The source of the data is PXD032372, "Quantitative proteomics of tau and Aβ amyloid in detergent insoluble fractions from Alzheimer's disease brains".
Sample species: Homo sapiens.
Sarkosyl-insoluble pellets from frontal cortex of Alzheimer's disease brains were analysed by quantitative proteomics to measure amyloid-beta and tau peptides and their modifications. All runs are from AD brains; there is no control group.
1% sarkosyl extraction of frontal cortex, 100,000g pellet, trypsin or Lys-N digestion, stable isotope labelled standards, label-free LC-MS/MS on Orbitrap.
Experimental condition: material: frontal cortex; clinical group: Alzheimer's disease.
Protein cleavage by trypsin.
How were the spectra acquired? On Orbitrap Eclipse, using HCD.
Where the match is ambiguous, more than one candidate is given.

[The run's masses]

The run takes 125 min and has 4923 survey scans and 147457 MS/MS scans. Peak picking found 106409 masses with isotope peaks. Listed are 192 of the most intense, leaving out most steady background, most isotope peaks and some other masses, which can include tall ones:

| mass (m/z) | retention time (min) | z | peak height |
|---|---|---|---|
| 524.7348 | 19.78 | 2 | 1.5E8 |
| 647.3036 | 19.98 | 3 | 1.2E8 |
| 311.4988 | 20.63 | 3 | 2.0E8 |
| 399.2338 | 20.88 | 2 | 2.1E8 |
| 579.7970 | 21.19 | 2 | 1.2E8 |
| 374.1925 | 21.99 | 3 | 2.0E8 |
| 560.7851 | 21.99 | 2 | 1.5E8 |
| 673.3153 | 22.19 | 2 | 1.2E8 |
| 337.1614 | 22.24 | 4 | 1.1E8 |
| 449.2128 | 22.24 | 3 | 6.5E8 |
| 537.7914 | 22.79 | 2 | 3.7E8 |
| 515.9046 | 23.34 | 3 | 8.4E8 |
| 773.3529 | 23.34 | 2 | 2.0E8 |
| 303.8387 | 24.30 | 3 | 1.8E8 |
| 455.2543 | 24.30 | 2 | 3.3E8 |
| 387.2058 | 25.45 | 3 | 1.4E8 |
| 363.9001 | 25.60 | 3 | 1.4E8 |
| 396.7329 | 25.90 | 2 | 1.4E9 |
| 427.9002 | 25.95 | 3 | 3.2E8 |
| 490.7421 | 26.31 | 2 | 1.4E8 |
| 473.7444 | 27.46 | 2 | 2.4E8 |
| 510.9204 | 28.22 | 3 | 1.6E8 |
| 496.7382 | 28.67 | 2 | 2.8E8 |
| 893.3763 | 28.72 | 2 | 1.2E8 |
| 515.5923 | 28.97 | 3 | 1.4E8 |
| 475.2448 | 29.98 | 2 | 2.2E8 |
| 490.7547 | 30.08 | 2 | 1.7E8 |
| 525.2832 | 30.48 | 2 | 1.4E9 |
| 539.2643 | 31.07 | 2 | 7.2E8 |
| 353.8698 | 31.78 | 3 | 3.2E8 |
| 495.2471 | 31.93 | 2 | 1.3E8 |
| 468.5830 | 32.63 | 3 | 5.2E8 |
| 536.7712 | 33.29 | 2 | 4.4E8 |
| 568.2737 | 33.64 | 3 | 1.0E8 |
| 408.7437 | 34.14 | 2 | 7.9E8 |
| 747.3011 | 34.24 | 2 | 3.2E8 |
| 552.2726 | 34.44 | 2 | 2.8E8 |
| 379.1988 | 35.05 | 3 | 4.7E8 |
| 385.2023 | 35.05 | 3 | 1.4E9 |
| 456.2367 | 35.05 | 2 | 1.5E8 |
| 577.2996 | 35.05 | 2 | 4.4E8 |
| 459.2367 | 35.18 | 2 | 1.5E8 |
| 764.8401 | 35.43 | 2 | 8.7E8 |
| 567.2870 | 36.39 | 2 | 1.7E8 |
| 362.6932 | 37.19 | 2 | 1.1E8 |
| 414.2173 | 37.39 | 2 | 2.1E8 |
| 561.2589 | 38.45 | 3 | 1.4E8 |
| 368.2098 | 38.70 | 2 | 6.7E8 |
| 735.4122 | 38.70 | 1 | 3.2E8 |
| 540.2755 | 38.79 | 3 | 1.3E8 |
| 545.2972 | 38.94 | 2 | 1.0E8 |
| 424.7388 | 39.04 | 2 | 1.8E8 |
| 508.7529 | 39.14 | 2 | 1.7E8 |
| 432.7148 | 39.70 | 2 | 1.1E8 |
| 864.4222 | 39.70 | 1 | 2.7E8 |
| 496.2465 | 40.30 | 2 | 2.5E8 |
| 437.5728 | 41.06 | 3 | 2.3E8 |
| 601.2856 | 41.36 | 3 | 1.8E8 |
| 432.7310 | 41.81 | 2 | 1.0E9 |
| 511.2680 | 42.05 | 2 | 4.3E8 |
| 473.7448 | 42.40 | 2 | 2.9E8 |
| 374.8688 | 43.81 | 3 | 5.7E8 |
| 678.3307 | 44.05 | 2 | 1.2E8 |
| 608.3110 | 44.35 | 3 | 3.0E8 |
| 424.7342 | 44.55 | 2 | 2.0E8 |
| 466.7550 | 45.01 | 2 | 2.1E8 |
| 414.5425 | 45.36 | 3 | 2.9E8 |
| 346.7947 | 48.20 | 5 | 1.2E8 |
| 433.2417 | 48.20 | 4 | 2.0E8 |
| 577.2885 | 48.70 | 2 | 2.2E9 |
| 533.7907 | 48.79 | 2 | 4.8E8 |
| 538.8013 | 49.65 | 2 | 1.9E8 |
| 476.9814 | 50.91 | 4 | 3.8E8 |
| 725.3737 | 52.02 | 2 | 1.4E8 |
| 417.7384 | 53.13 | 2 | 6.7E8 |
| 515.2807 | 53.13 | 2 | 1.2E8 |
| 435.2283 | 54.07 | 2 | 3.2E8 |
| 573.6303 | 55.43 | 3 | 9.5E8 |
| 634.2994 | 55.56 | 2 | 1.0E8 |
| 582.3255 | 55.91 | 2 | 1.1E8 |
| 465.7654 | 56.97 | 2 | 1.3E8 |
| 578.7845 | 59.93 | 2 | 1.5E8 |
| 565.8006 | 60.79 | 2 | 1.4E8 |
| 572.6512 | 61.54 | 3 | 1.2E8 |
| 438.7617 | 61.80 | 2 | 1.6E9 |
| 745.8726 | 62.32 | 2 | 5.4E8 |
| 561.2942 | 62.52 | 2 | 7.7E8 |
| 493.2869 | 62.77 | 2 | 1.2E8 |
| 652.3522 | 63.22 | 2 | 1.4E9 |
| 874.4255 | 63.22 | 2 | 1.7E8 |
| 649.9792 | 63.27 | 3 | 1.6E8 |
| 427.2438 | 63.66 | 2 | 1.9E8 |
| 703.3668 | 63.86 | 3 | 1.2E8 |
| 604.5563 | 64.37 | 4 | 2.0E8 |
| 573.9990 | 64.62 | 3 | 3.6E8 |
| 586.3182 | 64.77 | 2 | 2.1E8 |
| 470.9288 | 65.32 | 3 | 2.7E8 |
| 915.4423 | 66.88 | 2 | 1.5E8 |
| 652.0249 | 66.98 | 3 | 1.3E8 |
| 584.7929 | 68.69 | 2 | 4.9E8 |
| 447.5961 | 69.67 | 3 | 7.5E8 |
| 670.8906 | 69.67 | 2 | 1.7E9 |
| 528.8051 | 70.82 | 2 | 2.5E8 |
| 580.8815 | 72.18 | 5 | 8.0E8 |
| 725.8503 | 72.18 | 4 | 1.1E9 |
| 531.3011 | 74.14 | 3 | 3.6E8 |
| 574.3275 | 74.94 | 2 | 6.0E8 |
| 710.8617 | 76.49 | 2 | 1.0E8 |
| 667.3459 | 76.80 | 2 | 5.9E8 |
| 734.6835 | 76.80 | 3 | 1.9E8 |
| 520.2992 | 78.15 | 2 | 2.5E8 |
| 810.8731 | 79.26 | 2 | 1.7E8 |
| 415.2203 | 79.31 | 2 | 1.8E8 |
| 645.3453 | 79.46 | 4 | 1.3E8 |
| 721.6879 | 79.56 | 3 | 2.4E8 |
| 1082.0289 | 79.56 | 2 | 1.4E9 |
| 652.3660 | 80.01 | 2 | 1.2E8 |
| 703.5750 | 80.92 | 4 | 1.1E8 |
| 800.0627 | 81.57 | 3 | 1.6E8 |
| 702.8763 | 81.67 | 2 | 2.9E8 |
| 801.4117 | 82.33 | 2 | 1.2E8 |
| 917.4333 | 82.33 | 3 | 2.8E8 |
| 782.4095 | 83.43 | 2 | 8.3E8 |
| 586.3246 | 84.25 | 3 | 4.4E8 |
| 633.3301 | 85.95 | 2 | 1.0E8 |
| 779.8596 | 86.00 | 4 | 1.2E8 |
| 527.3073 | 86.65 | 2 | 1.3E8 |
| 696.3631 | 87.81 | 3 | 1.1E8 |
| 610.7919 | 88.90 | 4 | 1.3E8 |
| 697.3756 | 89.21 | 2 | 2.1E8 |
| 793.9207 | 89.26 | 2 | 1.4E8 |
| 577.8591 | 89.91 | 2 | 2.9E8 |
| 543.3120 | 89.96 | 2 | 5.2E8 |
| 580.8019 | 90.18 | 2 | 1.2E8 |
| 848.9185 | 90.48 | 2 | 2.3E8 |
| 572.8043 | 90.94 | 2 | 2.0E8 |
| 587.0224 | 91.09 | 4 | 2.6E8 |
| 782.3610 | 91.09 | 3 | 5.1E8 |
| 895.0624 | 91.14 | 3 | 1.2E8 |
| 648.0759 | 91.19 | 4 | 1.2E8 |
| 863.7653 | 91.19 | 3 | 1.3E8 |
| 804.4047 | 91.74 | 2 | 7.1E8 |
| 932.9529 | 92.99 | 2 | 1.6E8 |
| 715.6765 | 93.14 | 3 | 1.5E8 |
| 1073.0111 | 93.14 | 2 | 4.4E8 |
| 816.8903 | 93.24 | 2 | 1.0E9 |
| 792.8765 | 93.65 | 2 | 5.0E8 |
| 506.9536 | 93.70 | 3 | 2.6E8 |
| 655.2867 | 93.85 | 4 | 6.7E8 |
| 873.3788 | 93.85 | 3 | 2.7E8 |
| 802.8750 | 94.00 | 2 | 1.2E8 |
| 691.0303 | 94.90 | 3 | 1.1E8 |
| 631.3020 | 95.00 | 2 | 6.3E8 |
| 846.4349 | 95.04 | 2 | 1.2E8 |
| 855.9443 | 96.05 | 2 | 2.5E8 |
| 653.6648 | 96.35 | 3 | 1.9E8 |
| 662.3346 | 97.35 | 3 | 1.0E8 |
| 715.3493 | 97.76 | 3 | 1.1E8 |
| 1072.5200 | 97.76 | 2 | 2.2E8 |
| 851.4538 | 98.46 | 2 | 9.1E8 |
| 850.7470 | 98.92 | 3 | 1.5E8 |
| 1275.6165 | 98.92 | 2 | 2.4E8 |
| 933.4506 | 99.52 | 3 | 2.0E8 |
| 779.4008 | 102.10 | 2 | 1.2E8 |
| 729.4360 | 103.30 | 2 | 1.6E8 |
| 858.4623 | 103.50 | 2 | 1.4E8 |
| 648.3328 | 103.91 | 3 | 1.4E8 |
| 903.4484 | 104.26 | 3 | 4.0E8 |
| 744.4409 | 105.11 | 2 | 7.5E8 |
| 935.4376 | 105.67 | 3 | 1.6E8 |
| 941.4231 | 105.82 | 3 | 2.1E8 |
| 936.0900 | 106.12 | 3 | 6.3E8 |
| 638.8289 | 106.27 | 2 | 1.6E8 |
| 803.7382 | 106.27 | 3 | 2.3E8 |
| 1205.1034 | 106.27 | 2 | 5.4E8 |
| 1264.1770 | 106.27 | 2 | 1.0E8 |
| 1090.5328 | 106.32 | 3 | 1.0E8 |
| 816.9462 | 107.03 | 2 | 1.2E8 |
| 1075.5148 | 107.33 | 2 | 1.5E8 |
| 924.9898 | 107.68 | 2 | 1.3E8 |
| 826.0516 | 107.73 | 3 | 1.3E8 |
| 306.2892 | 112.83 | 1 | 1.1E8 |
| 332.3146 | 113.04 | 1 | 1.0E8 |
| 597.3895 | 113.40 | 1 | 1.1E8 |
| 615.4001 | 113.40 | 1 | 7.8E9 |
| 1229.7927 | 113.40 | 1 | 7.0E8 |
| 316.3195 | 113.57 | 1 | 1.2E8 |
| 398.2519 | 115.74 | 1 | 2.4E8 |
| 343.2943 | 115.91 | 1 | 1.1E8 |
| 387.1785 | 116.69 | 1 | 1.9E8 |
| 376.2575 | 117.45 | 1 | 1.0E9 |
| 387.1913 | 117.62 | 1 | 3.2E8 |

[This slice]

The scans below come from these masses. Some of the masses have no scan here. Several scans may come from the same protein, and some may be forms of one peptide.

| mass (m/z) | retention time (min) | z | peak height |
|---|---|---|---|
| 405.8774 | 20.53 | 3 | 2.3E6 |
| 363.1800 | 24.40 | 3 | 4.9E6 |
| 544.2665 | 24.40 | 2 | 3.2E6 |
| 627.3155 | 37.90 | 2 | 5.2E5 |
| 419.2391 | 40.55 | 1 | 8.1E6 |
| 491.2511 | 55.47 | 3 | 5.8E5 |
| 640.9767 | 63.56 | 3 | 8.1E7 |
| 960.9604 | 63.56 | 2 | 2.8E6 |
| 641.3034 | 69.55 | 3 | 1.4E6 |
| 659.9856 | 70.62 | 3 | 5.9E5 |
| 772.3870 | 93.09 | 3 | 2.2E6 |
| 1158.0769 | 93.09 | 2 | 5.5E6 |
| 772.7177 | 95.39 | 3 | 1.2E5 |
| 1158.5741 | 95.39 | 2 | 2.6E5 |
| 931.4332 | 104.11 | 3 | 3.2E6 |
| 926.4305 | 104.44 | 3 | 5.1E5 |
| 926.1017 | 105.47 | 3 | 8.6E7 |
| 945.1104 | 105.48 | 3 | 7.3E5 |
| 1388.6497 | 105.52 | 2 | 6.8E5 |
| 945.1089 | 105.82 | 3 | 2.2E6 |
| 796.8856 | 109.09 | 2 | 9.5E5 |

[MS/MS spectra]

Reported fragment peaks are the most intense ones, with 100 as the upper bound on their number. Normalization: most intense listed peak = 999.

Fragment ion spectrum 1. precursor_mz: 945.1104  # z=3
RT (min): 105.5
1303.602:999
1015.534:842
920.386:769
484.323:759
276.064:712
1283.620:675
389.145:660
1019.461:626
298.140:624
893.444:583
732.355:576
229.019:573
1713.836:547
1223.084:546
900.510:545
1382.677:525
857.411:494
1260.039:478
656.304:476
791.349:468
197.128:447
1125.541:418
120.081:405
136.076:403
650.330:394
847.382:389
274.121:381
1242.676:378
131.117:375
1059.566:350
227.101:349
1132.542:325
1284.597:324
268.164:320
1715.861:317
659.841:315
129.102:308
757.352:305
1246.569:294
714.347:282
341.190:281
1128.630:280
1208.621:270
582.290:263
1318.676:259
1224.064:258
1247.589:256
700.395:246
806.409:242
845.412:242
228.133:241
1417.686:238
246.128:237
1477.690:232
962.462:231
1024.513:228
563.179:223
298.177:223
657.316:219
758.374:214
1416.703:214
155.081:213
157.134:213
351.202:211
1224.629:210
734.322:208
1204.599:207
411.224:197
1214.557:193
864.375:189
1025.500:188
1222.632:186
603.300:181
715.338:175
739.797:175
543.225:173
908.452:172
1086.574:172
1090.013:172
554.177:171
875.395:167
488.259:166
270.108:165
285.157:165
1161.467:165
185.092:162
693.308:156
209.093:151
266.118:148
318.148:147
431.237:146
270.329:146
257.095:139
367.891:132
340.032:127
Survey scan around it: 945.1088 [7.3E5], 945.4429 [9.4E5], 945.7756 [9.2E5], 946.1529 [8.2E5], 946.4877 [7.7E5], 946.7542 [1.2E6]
Fragment annotation:
341.190: y2
488.259: y3
734.322: y5
791.349: y6
920.386: y7
1019.461: y8
1132.542: y9
1246.569: y10
1303.602: y11
1416.703: y12
1713.836: y15
857.411: y15(2+)
1223.084: y22(2+)
274.121: b2
389.145: b3
543.225: b5
656.304: b6
757.352: b7
129.102: y1-H2O
1214.557: y22-NH3(2+)
246.128: a2
268.164: int PGL
270.108: int DPG
285.157: int LGN
298.140: int PEA
411.224: int PEAL
120.081: Imm-F
Proposed sequence: IC[Carbamidomethyl]DPGLTSFEPEALGNLVEGMDFH[Carbamidomethyl]K - 70%

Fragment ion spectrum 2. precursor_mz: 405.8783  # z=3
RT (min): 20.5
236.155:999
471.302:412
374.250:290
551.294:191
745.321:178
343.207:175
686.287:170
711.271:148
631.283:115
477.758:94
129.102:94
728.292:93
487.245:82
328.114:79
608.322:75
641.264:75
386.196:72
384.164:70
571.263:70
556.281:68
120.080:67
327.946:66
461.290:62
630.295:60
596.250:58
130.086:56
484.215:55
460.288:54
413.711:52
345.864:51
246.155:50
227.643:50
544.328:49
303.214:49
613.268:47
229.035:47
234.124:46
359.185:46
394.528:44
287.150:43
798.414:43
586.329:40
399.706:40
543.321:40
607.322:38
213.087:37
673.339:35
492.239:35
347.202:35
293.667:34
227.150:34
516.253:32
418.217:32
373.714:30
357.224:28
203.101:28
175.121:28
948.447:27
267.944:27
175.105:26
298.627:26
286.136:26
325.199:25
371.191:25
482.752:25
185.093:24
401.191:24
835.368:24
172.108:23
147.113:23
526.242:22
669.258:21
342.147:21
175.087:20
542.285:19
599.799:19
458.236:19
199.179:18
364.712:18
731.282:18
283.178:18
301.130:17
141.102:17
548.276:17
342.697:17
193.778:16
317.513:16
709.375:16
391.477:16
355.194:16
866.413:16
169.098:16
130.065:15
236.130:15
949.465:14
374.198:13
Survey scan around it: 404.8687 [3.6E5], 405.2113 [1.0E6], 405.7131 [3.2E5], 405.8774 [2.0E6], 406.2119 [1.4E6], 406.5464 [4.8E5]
Fragment annotation:
147.113: y1
303.214: y2
374.250: y3
471.302: y4
236.155: y4(2+)
586.329: y5
293.667: y5(2+)
798.414: y7
399.706: y7(2+)
477.758: y8(2+)
551.294: y9(2+)
418.217: b3
630.295: b5
745.321: b6
129.102: y1-H2O
130.086: y1-NH3
357.224: y3-NH3
227.643: y4-NH3(2+)
542.285: y9-H2O(2+)
401.191: b3-NH3
613.268: b5-NH3
728.292: b6-NH3
234.124: a2
141.102: int PA-CO
169.098: int PA
185.093: int PD-CO
213.087: int PD
325.199: int PAR
328.114: int PDD
484.215: int RPDD
516.253: int FRPD
120.080: Imm-F
Proposed sequence: NFRPDDPARK - 99%

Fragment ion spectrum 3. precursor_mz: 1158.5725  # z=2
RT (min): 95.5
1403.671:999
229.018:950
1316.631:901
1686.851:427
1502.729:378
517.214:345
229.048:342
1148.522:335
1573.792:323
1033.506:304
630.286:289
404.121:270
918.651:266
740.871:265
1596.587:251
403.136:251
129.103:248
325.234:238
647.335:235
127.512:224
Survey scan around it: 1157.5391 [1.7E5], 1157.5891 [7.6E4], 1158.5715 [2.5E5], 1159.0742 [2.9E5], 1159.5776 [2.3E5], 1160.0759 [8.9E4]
Fragment annotation:
647.335: y6
1033.506: y10
1148.522: y11
1316.631: y13
1403.671: y14
1502.729: y15
1573.792: y16
1686.851: y17
404.121: b3
517.214: b4
630.286: b5
129.103: y1-H2O
Proposed sequence: ENC[Carbamidomethyl]LILAVSPAN[Deamidated]SDLANSDALK - 90%

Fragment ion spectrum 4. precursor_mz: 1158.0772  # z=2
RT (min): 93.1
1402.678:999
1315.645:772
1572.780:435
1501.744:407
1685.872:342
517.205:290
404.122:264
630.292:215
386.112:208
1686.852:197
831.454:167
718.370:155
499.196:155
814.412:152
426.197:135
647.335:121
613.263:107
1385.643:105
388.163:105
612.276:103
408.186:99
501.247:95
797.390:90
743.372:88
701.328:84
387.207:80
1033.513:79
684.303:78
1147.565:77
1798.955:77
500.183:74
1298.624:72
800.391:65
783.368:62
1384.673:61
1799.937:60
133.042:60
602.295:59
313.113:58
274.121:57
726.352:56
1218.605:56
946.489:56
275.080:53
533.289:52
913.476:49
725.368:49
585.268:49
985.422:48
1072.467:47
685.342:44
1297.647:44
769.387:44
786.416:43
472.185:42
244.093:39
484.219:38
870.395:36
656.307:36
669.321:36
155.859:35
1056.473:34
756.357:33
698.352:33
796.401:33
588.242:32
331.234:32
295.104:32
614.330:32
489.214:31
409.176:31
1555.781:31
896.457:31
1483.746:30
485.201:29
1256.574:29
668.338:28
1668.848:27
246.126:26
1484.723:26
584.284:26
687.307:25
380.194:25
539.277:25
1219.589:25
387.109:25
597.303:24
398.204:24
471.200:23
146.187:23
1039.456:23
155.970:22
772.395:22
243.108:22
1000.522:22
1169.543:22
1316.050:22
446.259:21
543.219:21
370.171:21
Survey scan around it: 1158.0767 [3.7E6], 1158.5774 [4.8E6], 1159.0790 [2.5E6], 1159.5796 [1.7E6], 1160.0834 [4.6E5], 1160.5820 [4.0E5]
Relative to scan 3, the neutral mass is about 0.99 Da lighter. Recurring here: that scan's b3, b4, b5, y6 and y10. Moved by the same mass: that scan's y13 to 1315.645, y14 to 1402.678, y15 to 1501.744, y16 to 1572.780, y17 to 1685.872.
Fragment annotation:
331.234: y3
446.259: y4
533.289: y5
647.335: y6
718.370: y7
831.454: y8
946.489: y9
1033.513: y10
1147.565: y11
1218.605: y12
1315.645: y13
1402.678: y14
1501.744: y15
1572.780: y16
1685.872: y17
1798.955: y18
244.093: b2
404.122: b3
517.205: b4
630.292: b5
743.372: b6
814.412: b7
913.476: b8
1000.522: b9
1484.723: b14
1668.848: b16
1297.647: y13-H2O
1298.624: y13-NH3
1384.673: y14-H2O
1385.643: y14-NH3
1483.746: y15-H2O
1555.781: y16-NH3
386.112: b3-H2O
499.196: b4-H2O
500.183: b4-NH3
612.276: b5-H2O
613.263: b5-NH3
725.368: b6-H2O
726.352: b6-NH3
796.401: b7-H2O
797.390: b7-NH3
896.457: b8-NH3
489.214: a4
602.295: a5
786.416: a7
246.126: int C[Carbamidomethyl]L-CO
274.121: int C[Carbamidomethyl]L
275.080: int NC[Carbamidomethyl]
370.171: int SPAN
387.207: int C[Carbamidomethyl]LI
388.163: int NC[Carbamidomethyl]L
485.201: int PANSD
501.247: int NC[Carbamidomethyl]LI
133.042: Imm-C(cam)
Proposed sequence: ENC[Carbamidomethyl]LILAVSPANSDLANSDALK - 99%

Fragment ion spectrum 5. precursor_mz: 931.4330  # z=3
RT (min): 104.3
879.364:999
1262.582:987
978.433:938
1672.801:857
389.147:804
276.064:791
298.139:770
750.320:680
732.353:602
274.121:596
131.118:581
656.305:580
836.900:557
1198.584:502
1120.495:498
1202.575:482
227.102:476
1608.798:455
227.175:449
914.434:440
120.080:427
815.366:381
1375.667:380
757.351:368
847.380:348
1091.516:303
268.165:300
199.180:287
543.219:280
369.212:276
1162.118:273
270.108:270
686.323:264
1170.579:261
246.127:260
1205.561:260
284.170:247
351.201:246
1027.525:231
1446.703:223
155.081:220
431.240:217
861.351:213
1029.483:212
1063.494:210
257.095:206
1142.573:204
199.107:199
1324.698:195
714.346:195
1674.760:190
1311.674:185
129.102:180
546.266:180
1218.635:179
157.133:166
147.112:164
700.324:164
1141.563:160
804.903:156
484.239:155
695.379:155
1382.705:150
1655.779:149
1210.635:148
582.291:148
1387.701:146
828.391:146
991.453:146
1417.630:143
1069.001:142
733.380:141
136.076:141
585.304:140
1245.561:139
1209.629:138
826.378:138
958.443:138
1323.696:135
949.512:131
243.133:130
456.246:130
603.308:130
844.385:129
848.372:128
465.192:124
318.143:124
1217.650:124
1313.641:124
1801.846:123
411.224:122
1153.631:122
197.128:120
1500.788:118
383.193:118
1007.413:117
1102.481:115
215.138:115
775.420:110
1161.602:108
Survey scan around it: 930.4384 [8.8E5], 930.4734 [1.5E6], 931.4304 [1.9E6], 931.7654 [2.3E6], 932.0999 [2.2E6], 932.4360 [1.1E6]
Fragment annotation:
147.112: y1
284.170: y2
431.240: y3
546.266: y4
750.320: y6
879.364: y7
978.433: y8
1091.516: y9
1205.561: y10
1262.582: y11
1375.667: y12
1446.703: y13
1672.801: y15
836.900: y15(2+)
1801.846: y16
1069.001: y19(2+)
1202.575: y22(2+)
274.121: b2
389.147: b3
543.219: b5
656.305: b6
757.351: b7
844.385: b8
991.453: b9
1120.495: b10
1417.630: b13
129.102: y1-H2O
686.323: y6-CH4SO
815.366: y7-CH4SO
861.351: y7-H2O
914.434: y8-CH4SO
1141.563: y10-CH4SO
1198.584: y11-CH4SO
1245.561: y11-NH3
1311.674: y12-CH4SO
1382.705: y13-CH4SO
1608.798: y15-CH4SO
1655.779: y15-NH3
804.903: y15-CH4SO(2+)
828.391: y15-NH3(2+)
1170.579: y22-CH4SO(2+)
826.378: b8-H2O
1102.481: b10-H2O
246.127: a2
155.081: int PG
197.128: int LT-H2O
199.107: int EP-CO
215.138: int LT
227.102: int EP
268.165: int PGL
270.108: int DPG
276.064: int C[Carbamidomethyl]D
298.139: int PEA
369.212: int PGLT
383.193: int DPGL
411.224: int PEAL
456.246: int NLVE
582.291: int PEALGN
603.308: int PGLTSF
120.080: Imm-F
1142.573: y10-CH4SO M+1
Proposed sequence: IC[Carbamidomethyl]DPGLTSFEPEALGNLVEGM[Oxidation]DFHK - 99%

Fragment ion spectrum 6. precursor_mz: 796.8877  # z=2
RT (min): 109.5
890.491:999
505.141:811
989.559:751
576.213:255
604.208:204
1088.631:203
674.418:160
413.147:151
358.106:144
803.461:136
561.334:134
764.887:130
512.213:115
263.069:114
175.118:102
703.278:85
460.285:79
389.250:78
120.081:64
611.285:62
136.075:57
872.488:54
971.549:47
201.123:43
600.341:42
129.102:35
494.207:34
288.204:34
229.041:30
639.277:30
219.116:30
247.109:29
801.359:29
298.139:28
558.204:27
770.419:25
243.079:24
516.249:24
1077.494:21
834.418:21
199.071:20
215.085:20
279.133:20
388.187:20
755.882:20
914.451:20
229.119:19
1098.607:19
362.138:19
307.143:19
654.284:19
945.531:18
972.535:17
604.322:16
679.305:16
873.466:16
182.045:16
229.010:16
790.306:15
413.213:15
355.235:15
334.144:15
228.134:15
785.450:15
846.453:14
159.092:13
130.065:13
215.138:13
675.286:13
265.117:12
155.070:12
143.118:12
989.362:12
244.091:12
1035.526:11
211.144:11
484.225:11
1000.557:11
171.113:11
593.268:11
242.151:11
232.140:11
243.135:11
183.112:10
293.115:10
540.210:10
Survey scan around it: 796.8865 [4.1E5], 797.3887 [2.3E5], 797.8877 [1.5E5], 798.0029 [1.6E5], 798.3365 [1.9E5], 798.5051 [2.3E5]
Fragment annotation:
175.118: y1
288.204: y2
389.250: y3
460.285: y4
561.334: y5
674.418: y6
803.461: y7
890.491: y8
989.559: y9
1088.631: y10
243.079: b2
358.106: b3
505.141: b4
604.208: b5
703.278: b6
790.306: b7
785.450: y7-H2O
872.488: y8-H2O
873.466: y8-NH3
971.549: y9-H2O
972.535: y9-NH3
540.210: b5-CH4SO
639.277: b6-CH4SO
215.085: a2
576.213: a5
675.286: a6
764.887: p-CH4SO(2+)
215.138: int LT
219.116: int M[Oxidation]V-CO
243.135: int EL
247.109: int M[Oxidation]V
263.069: int DM[Oxidation]
362.138: int VDM[Oxidation]
Proposed sequence: C[Pyro-carbamidomethyl]VDM[Oxidation]VVSELTATIR - 75%

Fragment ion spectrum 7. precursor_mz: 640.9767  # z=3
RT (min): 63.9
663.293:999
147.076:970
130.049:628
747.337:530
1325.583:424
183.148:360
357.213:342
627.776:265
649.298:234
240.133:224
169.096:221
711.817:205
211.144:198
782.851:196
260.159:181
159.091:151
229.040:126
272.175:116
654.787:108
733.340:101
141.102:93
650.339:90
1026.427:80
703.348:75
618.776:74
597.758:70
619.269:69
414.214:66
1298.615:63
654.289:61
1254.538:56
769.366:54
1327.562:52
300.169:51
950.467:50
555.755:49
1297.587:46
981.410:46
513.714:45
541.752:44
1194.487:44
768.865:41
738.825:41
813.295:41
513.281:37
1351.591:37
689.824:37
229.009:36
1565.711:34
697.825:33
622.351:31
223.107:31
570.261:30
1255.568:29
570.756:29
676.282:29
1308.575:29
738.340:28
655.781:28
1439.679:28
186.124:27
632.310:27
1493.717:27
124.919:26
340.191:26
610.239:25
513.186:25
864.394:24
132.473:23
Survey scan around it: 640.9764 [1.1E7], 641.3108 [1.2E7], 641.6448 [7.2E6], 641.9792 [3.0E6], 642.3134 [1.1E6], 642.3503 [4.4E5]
Fragment annotation:
147.076: y1
260.159: y2
357.213: y3
300.169: b2
414.214: b3
513.281: b4
650.339: b5
950.467: b7
555.755: b8(2+)
1254.538: b10
627.776: b10(2+)
1325.583: b11
663.293: b11(2+)
711.817: b12(2+)
747.337: b13(2+)
782.851: b14(2+)
130.049: y1-NH3
340.191: y3-NH3
618.776: b10-H2O(2+)
619.269: b10-NH3(2+)
654.289: b11-H2O(2+)
654.787: b11-NH3(2+)
738.340: b13-H2O(2+)
738.825: b13-NH3(2+)
272.175: a2
1297.587: a11
141.102: int AP-CO
169.096: int AP
183.148: int PL-CO
211.144: int PL
240.133: int APA
159.091: Imm-W
Proposed sequence: WLNVHYHC[Carbamidomethyl]SGAPAAPLQ - 99%

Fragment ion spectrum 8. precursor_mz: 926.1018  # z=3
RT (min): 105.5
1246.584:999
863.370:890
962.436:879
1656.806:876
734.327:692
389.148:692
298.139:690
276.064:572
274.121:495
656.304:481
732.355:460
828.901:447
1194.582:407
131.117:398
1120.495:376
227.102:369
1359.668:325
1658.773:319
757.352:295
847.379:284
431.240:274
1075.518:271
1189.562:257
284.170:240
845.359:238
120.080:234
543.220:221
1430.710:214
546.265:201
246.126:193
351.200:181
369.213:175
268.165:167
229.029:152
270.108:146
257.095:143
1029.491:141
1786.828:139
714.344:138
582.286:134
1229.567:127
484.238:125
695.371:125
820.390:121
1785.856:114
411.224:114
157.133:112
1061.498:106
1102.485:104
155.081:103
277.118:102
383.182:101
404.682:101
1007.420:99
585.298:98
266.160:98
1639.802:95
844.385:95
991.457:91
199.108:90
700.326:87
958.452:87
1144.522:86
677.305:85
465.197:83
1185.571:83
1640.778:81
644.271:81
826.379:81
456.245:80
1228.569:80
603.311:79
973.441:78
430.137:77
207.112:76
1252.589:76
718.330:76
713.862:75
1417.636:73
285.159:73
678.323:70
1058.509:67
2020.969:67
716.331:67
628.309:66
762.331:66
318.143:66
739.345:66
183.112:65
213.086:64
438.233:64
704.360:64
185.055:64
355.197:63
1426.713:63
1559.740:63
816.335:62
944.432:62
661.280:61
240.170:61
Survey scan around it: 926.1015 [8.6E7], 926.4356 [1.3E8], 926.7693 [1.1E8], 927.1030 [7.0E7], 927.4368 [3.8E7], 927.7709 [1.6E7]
Compared with scan 5, the neutral mass is about 15.99 Da lighter. Shared peaks include scan 5's b7, b8, b9, b10, b13, y2, y3 and y4. Moved by the same mass: that scan's y6 to 734.327, y7 to 863.370, y8 to 962.436, y9 to 1075.518, y10 to 1189.562.
Fragment annotation:
284.170: y2
431.240: y3
546.265: y4
677.305: y5
734.327: y6
863.370: y7
962.436: y8
1075.518: y9
1189.562: y10
1246.584: y11
1359.668: y12
1430.710: y13
1559.740: y14
1656.806: y15
828.901: y15(2+)
1785.856: y16
1194.582: y22(2+)
274.121: b2
389.148: b3
543.220: b5
656.304: b6
757.352: b7
844.385: b8
991.457: b9
1120.495: b10
1417.636: b13
266.160: y2-H2O
845.359: y7-H2O
944.432: y8-H2O
1228.569: y11-H2O
1229.567: y11-NH3
820.390: y15-NH3(2+)
958.452: y17-NH3(2+)
1185.571: y22-H2O(2+)
739.345: b7-H2O
826.379: b8-H2O
973.441: b9-H2O
1102.485: b10-H2O
246.126: a2
628.309: a6
155.081: int PG
199.108: int EP-CO
213.086: int DP
227.102: int EP
268.165: int PGL
270.108: int DPG
276.064: int C[Carbamidomethyl]D
277.118: int FE
298.139: int PEA
369.213: int PGLT
411.224: int PEAL
430.137: int C[Carbamidomethyl]DPG
456.245: int NLVE
465.197: int TSFE
582.286: int PEALGN
603.311: int PGLTSF
120.080: Imm-F
Proposed sequence: IC[Carbamidomethyl]DPGLTSFEPEALGNLVEGMDFHK - 99%

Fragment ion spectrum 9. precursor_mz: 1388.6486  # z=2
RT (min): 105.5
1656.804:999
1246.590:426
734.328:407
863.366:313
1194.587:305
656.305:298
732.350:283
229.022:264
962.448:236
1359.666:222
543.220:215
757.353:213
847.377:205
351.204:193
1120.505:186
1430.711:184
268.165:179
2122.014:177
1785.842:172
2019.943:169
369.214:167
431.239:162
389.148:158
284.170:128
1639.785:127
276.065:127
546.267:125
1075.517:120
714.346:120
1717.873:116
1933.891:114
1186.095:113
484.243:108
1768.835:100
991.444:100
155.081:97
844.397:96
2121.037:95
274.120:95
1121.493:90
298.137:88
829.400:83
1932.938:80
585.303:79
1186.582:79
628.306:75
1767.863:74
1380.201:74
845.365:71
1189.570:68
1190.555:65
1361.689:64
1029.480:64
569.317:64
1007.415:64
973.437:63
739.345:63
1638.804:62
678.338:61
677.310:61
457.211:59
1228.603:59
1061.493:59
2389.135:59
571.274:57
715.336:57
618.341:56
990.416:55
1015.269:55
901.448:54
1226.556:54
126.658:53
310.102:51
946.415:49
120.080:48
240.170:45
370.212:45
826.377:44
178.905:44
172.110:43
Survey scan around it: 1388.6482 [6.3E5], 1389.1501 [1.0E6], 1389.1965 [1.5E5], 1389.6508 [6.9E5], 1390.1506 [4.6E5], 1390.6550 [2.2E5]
Same neutral mass as scan 8, in a different charge state and at about the same time. Recurring here: scan 8's y9, y10, y11, y12, y13, y15, y16 and y22(2+).
Fragment annotation:
284.170: y2
431.239: y3
546.267: y4
677.310: y5
734.328: y6
863.366: y7
962.448: y8
1075.517: y9
1189.570: y10
1246.590: y11
1359.666: y12
1430.711: y13
1656.804: y15
1785.842: y16
1932.938: y17
2019.943: y18
2121.037: y19
1194.587: y22(2+)
274.120: b2
389.148: b3
543.220: b5
656.305: b6
757.353: b7
844.397: b8
991.444: b9
1120.505: b10
845.365: y7-H2O
1638.804: y15-H2O
1639.785: y15-NH3
1767.863: y16-H2O
1768.835: y16-NH3
739.345: b7-H2O
826.377: b8-H2O
973.437: b9-H2O
155.081: int PG
268.165: int PGL
276.065: int C[Carbamidomethyl]D
298.137: int PEA
369.214: int PGLT
120.080: Imm-F
Proposed sequence: IC[Carbamidomethyl]DPGLTSFEPEALGNLVEGMDFHK - 99%

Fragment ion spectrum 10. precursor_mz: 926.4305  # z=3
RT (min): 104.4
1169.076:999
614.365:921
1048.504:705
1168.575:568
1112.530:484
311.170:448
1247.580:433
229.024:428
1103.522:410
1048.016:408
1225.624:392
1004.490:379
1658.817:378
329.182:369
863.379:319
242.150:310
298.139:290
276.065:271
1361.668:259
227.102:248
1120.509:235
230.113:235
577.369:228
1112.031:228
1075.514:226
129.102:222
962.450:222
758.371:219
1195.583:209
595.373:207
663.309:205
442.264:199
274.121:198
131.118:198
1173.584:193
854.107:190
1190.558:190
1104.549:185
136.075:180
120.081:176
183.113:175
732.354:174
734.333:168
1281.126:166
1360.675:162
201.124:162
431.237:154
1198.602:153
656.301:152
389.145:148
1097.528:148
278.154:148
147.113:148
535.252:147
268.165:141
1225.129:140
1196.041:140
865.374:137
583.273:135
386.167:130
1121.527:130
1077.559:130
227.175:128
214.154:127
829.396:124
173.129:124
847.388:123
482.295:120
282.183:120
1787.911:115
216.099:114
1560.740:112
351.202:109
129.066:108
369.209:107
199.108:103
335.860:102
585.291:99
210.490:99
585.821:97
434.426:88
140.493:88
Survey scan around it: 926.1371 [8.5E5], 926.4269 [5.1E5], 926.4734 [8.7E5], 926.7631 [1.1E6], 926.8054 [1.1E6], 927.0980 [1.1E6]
Relative to scan 8, this peptide measures about 0.99 Da heavier. Recurring here: scan 8's b3, b6, b10, y3, y6, y7, y8 and y9. Shifted by that mass, divided by the ion's charge: scan 8's y10 to 1190.558, y11 to 1247.580, y12 to 1360.675, y14 to 1560.740, y15(2+) to 829.396.
Fragment annotation:
147.113: y1
431.237: y3
734.333: y6
863.379: y7
962.450: y8
1075.514: y9
1190.558: y10
1247.580: y11
1360.675: y12
1560.740: y14
829.396: y15(2+)
274.121: b2
389.145: b3
656.301: b6
1120.509: b10
129.102: y1-H2O
120.081: Imm-F
1361.668: y12 M+1
Proposed sequence: IC[Carbamidomethyl]DPGLTSFEPEALGN[Deamidated]LVEGMDFHK - 98%

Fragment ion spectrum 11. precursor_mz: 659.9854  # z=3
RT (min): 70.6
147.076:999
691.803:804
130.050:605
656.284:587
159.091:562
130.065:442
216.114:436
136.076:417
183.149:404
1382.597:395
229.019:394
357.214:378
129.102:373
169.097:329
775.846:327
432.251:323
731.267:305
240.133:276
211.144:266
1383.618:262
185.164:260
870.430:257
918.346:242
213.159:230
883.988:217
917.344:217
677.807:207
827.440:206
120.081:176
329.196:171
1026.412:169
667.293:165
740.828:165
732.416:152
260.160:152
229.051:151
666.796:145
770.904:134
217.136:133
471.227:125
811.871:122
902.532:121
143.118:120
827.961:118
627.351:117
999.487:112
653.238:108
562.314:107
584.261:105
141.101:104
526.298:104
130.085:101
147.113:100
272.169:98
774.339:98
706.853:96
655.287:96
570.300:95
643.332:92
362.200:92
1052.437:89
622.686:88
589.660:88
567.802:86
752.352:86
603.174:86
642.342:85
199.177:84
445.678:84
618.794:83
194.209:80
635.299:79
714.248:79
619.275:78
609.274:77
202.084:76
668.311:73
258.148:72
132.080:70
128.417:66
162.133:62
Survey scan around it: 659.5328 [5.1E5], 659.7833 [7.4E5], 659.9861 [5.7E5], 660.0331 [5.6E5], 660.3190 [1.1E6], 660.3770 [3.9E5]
Relative to scan 7, this peptide measures about 57.03 Da heavier. The peaks in common include scan 7's y1, y2 and y3. Moved by the same mass, divided by the ion's charge: scan 7's b4 to 570.300, b8(2+) to 584.261, b10(2+) to 656.284, b11 to 1382.597, b11(2+) to 691.803.
Fragment annotation:
147.076: y1
260.160: y2
357.214: y3
471.227: b3
570.300: b4
870.430: b6
584.261: b8(2+)
656.284: b10(2+)
1382.597: b11
691.803: b11(2+)
775.846: b13(2+)
130.050: y1-NH3
216.114: a1
329.196: a2
240.133: int APA
136.076: Imm-Y
159.091: Imm-W
Proposed sequence: [Carbamidomethyl]-WLNVHYHC[Carbamidomethyl]SGAPAAPLQ - 75%

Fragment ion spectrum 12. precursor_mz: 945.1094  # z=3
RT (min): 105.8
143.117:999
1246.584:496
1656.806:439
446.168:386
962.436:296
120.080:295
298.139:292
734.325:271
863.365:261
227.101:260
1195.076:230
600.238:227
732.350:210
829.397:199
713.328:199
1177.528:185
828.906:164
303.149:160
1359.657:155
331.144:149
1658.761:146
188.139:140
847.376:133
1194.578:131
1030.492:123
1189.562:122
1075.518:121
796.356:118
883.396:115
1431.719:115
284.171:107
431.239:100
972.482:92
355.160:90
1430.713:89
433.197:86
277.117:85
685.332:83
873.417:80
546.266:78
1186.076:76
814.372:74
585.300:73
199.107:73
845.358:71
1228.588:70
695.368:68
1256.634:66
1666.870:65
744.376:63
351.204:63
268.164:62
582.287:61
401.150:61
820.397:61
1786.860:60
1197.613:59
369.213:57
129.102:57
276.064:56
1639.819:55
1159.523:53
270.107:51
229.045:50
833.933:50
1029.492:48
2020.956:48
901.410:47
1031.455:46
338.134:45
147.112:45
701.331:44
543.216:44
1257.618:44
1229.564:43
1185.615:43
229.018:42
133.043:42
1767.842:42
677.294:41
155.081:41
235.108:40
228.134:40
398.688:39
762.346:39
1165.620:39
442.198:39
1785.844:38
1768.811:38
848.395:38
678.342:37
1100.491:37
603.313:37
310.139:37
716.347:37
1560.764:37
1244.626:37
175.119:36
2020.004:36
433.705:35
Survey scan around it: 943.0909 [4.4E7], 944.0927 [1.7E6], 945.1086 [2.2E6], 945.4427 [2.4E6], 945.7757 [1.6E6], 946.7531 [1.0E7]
Against scan 8, the neutral mass is about 57.02 Da heavier. Shared peaks include scan 8's y10, y11, y12, y13, y15, y15(2+), y16 and y22(2+). Shifted by that mass: scan 8's b2 to 331.144, b3 to 446.168, b5 to 600.238, b6 to 713.328, b7 to 814.372.
Fragment annotation:
147.112: y1
284.171: y2
431.239: y3
546.266: y4
677.294: y5
734.325: y6
863.365: y7
962.436: y8
1075.518: y9
1189.562: y10
1246.584: y11
1359.657: y12
1430.713: y13
1656.806: y15
828.906: y15(2+)
1785.844: y16
1194.578: y22(2+)
331.144: b2
446.168: b3
543.216: b4
600.238: b5
713.328: b6
814.372: b7
901.410: b8
1177.528: b10
129.102: y1-H2O
845.358: y7-H2O
1228.588: y11-H2O
1229.564: y11-NH3
820.397: y15-NH3(2+)
1767.842: y16-H2O
1768.811: y16-NH3
1186.076: y22-NH3(2+)
796.356: b7-H2O
883.396: b8-H2O
1159.523: b10-H2O
143.117: a1
303.149: a2
685.332: a6
155.081: int PG
199.107: int EP-CO
227.101: int EP
228.134: int NL
235.108: int SF
268.164: int PGL
270.107: int DPG
276.064: int C[Carbamidomethyl]D
277.117: int FE
298.139: int PEA
369.213: int PGLT
582.287: int PEALGN
603.313: int PGLTSF
120.080: Imm-F
133.043: Imm-C(cam)
1195.076: y22(2+) M+1
1431.719: y13 M+1
1786.860: y16 M+1
Proposed sequence: [Carbamidomethyl]-IC[Carbamidomethyl]DPGLTSFEPEALGNLVEGMDFHK - 90%

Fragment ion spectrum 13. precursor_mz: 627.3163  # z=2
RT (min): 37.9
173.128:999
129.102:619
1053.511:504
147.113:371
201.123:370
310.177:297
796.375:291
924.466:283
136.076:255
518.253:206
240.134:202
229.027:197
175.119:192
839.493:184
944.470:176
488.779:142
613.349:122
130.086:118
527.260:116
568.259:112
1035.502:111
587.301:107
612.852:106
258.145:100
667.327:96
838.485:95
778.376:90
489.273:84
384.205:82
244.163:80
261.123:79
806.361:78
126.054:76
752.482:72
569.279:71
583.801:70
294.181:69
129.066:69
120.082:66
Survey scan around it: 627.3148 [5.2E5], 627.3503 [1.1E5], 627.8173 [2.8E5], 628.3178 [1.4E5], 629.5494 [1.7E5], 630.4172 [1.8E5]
Fragment annotation:
147.113: y1
310.177: y2
568.259: y4
667.327: y5
796.375: y6
924.466: y7
1053.511: y8
527.260: y8(2+)
583.801: y9(2+)
201.123: b2
587.301: b5
944.470: b8
129.102: y1-H2O
130.086: y1-NH3
1035.502: y8-H2O
518.253: y8-H2O(2+)
173.128: a2
240.134: int EK-H2O
258.145: int EK
136.076: Imm-Y
Proposed sequence: SIEKEVEEYK - 80% / SLEKEVEEYK - 15%
These differ only by I and L, which have the same mass.

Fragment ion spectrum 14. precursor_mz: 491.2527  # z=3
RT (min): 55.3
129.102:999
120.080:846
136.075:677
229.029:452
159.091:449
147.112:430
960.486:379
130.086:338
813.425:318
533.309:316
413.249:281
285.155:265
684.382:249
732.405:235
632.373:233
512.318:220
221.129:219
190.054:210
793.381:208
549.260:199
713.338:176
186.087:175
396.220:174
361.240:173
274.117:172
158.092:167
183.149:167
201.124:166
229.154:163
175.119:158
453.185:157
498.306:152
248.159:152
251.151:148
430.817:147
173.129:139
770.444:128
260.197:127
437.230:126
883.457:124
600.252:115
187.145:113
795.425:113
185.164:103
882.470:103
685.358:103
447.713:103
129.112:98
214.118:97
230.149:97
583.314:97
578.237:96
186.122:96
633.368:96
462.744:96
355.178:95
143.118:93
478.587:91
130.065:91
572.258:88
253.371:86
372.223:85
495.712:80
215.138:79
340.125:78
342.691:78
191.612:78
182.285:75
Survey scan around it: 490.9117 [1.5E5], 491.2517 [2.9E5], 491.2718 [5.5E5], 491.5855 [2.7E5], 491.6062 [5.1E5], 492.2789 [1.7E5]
Fragment annotation: -
Proposed sequence: unknown
A peptide near this m/z would explain some peaks: KVNAVFEWHITK, charge 3, m/z 491.27; its peaks: y1 147.112, y2 248.159, b4 413.249, y4 498.306, b5 512.318, y5 684.382, y6 813.425

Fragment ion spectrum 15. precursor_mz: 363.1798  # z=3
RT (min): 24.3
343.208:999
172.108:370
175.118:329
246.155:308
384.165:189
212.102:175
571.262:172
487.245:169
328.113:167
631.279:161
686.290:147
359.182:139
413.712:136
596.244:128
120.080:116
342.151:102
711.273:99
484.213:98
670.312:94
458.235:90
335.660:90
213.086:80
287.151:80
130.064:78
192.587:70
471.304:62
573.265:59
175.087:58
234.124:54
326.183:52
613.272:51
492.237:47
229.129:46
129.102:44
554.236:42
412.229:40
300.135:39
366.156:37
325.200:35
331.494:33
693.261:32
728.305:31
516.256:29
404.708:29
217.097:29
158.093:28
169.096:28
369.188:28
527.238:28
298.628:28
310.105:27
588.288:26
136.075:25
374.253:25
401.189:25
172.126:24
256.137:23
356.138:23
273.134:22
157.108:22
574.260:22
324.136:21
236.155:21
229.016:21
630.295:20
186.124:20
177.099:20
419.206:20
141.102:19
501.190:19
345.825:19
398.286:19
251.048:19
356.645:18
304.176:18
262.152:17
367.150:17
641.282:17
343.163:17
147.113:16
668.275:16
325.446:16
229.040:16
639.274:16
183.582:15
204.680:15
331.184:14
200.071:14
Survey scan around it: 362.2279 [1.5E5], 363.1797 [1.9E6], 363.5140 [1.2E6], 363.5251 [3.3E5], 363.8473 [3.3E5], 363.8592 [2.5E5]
Relative to scan 2, this peptide measures about 128.10 Da lighter. Recurring here: that scan's b5. Shifted by that mass, divided by the ion's charge: scan 2's y2 to 175.118 (y1 here), y3 to 246.155 (y2 here), y4 to 343.208 (y3 here), y4(2+) to 172.108 (y3(2+) here), y5 to 458.235 (y4 here).
Fragment annotation:
175.118: y1
246.155: y2
343.208: y3
172.108: y3(2+)
458.235: y4
573.265: y5
670.312: y6
335.660: y6(2+)
413.712: y7(2+)
487.245: y8(2+)
630.295: b5
157.108: y1-H2O
158.093: y1-NH3
229.129: y2-NH3
325.200: y3-H2O
326.183: y3-NH3
404.708: y7-H2O(2+)
401.189: b3-NH3
613.272: b5-NH3
728.305: b6-NH3
234.124: a2
141.102: int PA-CO
169.096: int PA
213.086: int PD
304.176: int FR
328.113: int PDD
369.188: int RPD
484.213: int RPDD
516.256: int FRPD
120.080: Imm-F
Proposed sequence: NFRPDDPAR - 99%

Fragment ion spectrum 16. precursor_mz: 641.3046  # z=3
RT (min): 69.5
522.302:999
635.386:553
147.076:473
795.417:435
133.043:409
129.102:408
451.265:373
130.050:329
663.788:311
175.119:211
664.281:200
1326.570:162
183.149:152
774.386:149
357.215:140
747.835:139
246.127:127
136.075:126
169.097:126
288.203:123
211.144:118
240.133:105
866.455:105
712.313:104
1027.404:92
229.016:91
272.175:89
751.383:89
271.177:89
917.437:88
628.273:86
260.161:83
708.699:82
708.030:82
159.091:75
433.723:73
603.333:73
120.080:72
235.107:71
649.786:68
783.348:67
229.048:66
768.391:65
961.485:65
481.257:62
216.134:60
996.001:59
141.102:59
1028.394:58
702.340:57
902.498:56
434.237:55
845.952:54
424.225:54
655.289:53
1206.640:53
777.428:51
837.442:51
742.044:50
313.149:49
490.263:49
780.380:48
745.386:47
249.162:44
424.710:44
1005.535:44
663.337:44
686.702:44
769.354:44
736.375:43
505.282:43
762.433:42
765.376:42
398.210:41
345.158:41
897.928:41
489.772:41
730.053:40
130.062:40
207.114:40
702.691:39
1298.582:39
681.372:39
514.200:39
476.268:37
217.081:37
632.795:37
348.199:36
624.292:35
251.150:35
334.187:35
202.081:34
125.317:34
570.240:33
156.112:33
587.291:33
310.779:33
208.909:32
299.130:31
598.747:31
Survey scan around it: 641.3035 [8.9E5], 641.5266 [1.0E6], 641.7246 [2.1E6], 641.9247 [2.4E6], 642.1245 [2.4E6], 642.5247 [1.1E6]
Against scan 7, the neutral mass is about 0.98 Da heavier. Shared peaks include scan 7's y1, y2 and y3. Moved by the same mass, divided by the ion's charge: scan 7's b10(2+) to 628.273, b11 to 1326.570, b11(2+) to 663.788, b12(2+) to 712.313, b13(2+) to 747.835.
Fragment annotation:
147.076: y1
260.161: y2
357.215: y3
628.273: b10(2+)
1326.570: b11
663.788: b11(2+)
712.313: b12(2+)
747.835: b13(2+)
783.348: b14(2+)
130.050: y1-NH3
272.175: a2
1298.582: a11
240.133: int APA
313.149: int SGAP
133.043: Imm-C(cam)
136.075: Imm-Y
159.091: Imm-W
Proposed sequence: WLN[Deamidated]VHYHC[Carbamidomethyl]SGAPAAPLQ - 70%

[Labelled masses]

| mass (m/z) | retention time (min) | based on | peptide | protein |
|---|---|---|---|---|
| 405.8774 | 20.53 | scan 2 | NFRPDDPARK | DNM1 |
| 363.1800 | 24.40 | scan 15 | NFRPDDPAR | DNM1 |
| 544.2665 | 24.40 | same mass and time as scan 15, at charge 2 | NFRPDDPAR | DNM1 |
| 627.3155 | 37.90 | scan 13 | SIEKEVEEYK (I or L uncertain) | DNM1 (or a close relative) |
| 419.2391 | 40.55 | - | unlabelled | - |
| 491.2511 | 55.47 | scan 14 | unlabelled | - |
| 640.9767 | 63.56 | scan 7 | WLNVHYHC[Carbamidomethyl]SGAPAAPLQ | CAMK2G |
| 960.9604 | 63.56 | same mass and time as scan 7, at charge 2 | WLNVHYHC[Carbamidomethyl]SGAPAAPLQ | CAMK2G |
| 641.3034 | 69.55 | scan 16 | WLN[Deamidated]VHYHC[Carbamidomethyl]SGAPAAPLQ (uncertain) | CAMK2G, if the peptide is right |
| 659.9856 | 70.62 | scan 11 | [Carbamidomethyl]-WLNVHYHC[Carbamidomethyl]SGAPAAPLQ (uncertain) | CAMK2G, if the peptide is right |
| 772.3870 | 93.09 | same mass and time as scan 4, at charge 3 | ENC[Carbamidomethyl]LILAVSPANSDLANSDALK | DNM1 |
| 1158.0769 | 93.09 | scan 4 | ENC[Carbamidomethyl]LILAVSPANSDLANSDALK | DNM1 |
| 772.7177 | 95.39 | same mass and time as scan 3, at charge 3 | ENC[Carbamidomethyl]LILAVSPAN[Deamidated]SDLANSDALK | DNM1 |
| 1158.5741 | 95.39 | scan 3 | ENC[Carbamidomethyl]LILAVSPAN[Deamidated]SDLANSDALK | DNM1 |
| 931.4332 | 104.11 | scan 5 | IC[Carbamidomethyl]DPGLTSFEPEALGNLVEGM[Oxidation]DFHK | CAMK2G |
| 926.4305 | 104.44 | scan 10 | IC[Carbamidomethyl]DPGLTSFEPEALGN[Deamidated]LVEGMDFHK | CAMK2G |
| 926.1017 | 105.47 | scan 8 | IC[Carbamidomethyl]DPGLTSFEPEALGNLVEGMDFHK | CAMK2G |
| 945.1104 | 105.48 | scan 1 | IC[Carbamidomethyl]DPGLTSFEPEALGNLVEGMDFH[Carbamidomethyl]K (uncertain) | CAMK2G, if the peptide is right |
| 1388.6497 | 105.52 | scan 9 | IC[Carbamidomethyl]DPGLTSFEPEALGNLVEGMDFHK | CAMK2G |
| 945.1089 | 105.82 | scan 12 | [Carbamidomethyl]-IC[Carbamidomethyl]DPGLTSFEPEALGNLVEGMDFHK | CAMK2G |
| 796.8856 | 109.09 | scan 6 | C[Pyro-carbamidomethyl]VDM[Oxidation]VVSELTATIR (uncertain) | a variant or close relative of DNM1, if the peptide is right |

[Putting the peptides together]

- Scans 2, 3, 4, 13 and 15: 4 peptides of Dynamin-1 (DNM1, Q05193). These scans cover residues 167-188 and 306-325 of its 864 residues. 1 of the peptides could also come from a close relative. Scan 6 may belong here too.
- Scans 5, 7, 8, 9, 10 and 12: 2 peptides of Calcium/calmodulin-dependent protein kinase type II subunit gamma (CAMK2G, Q13555). These scans cover residues 452-476 and 542-558 of its 558 residues. Scans 1, 11 and 16 may belong here too.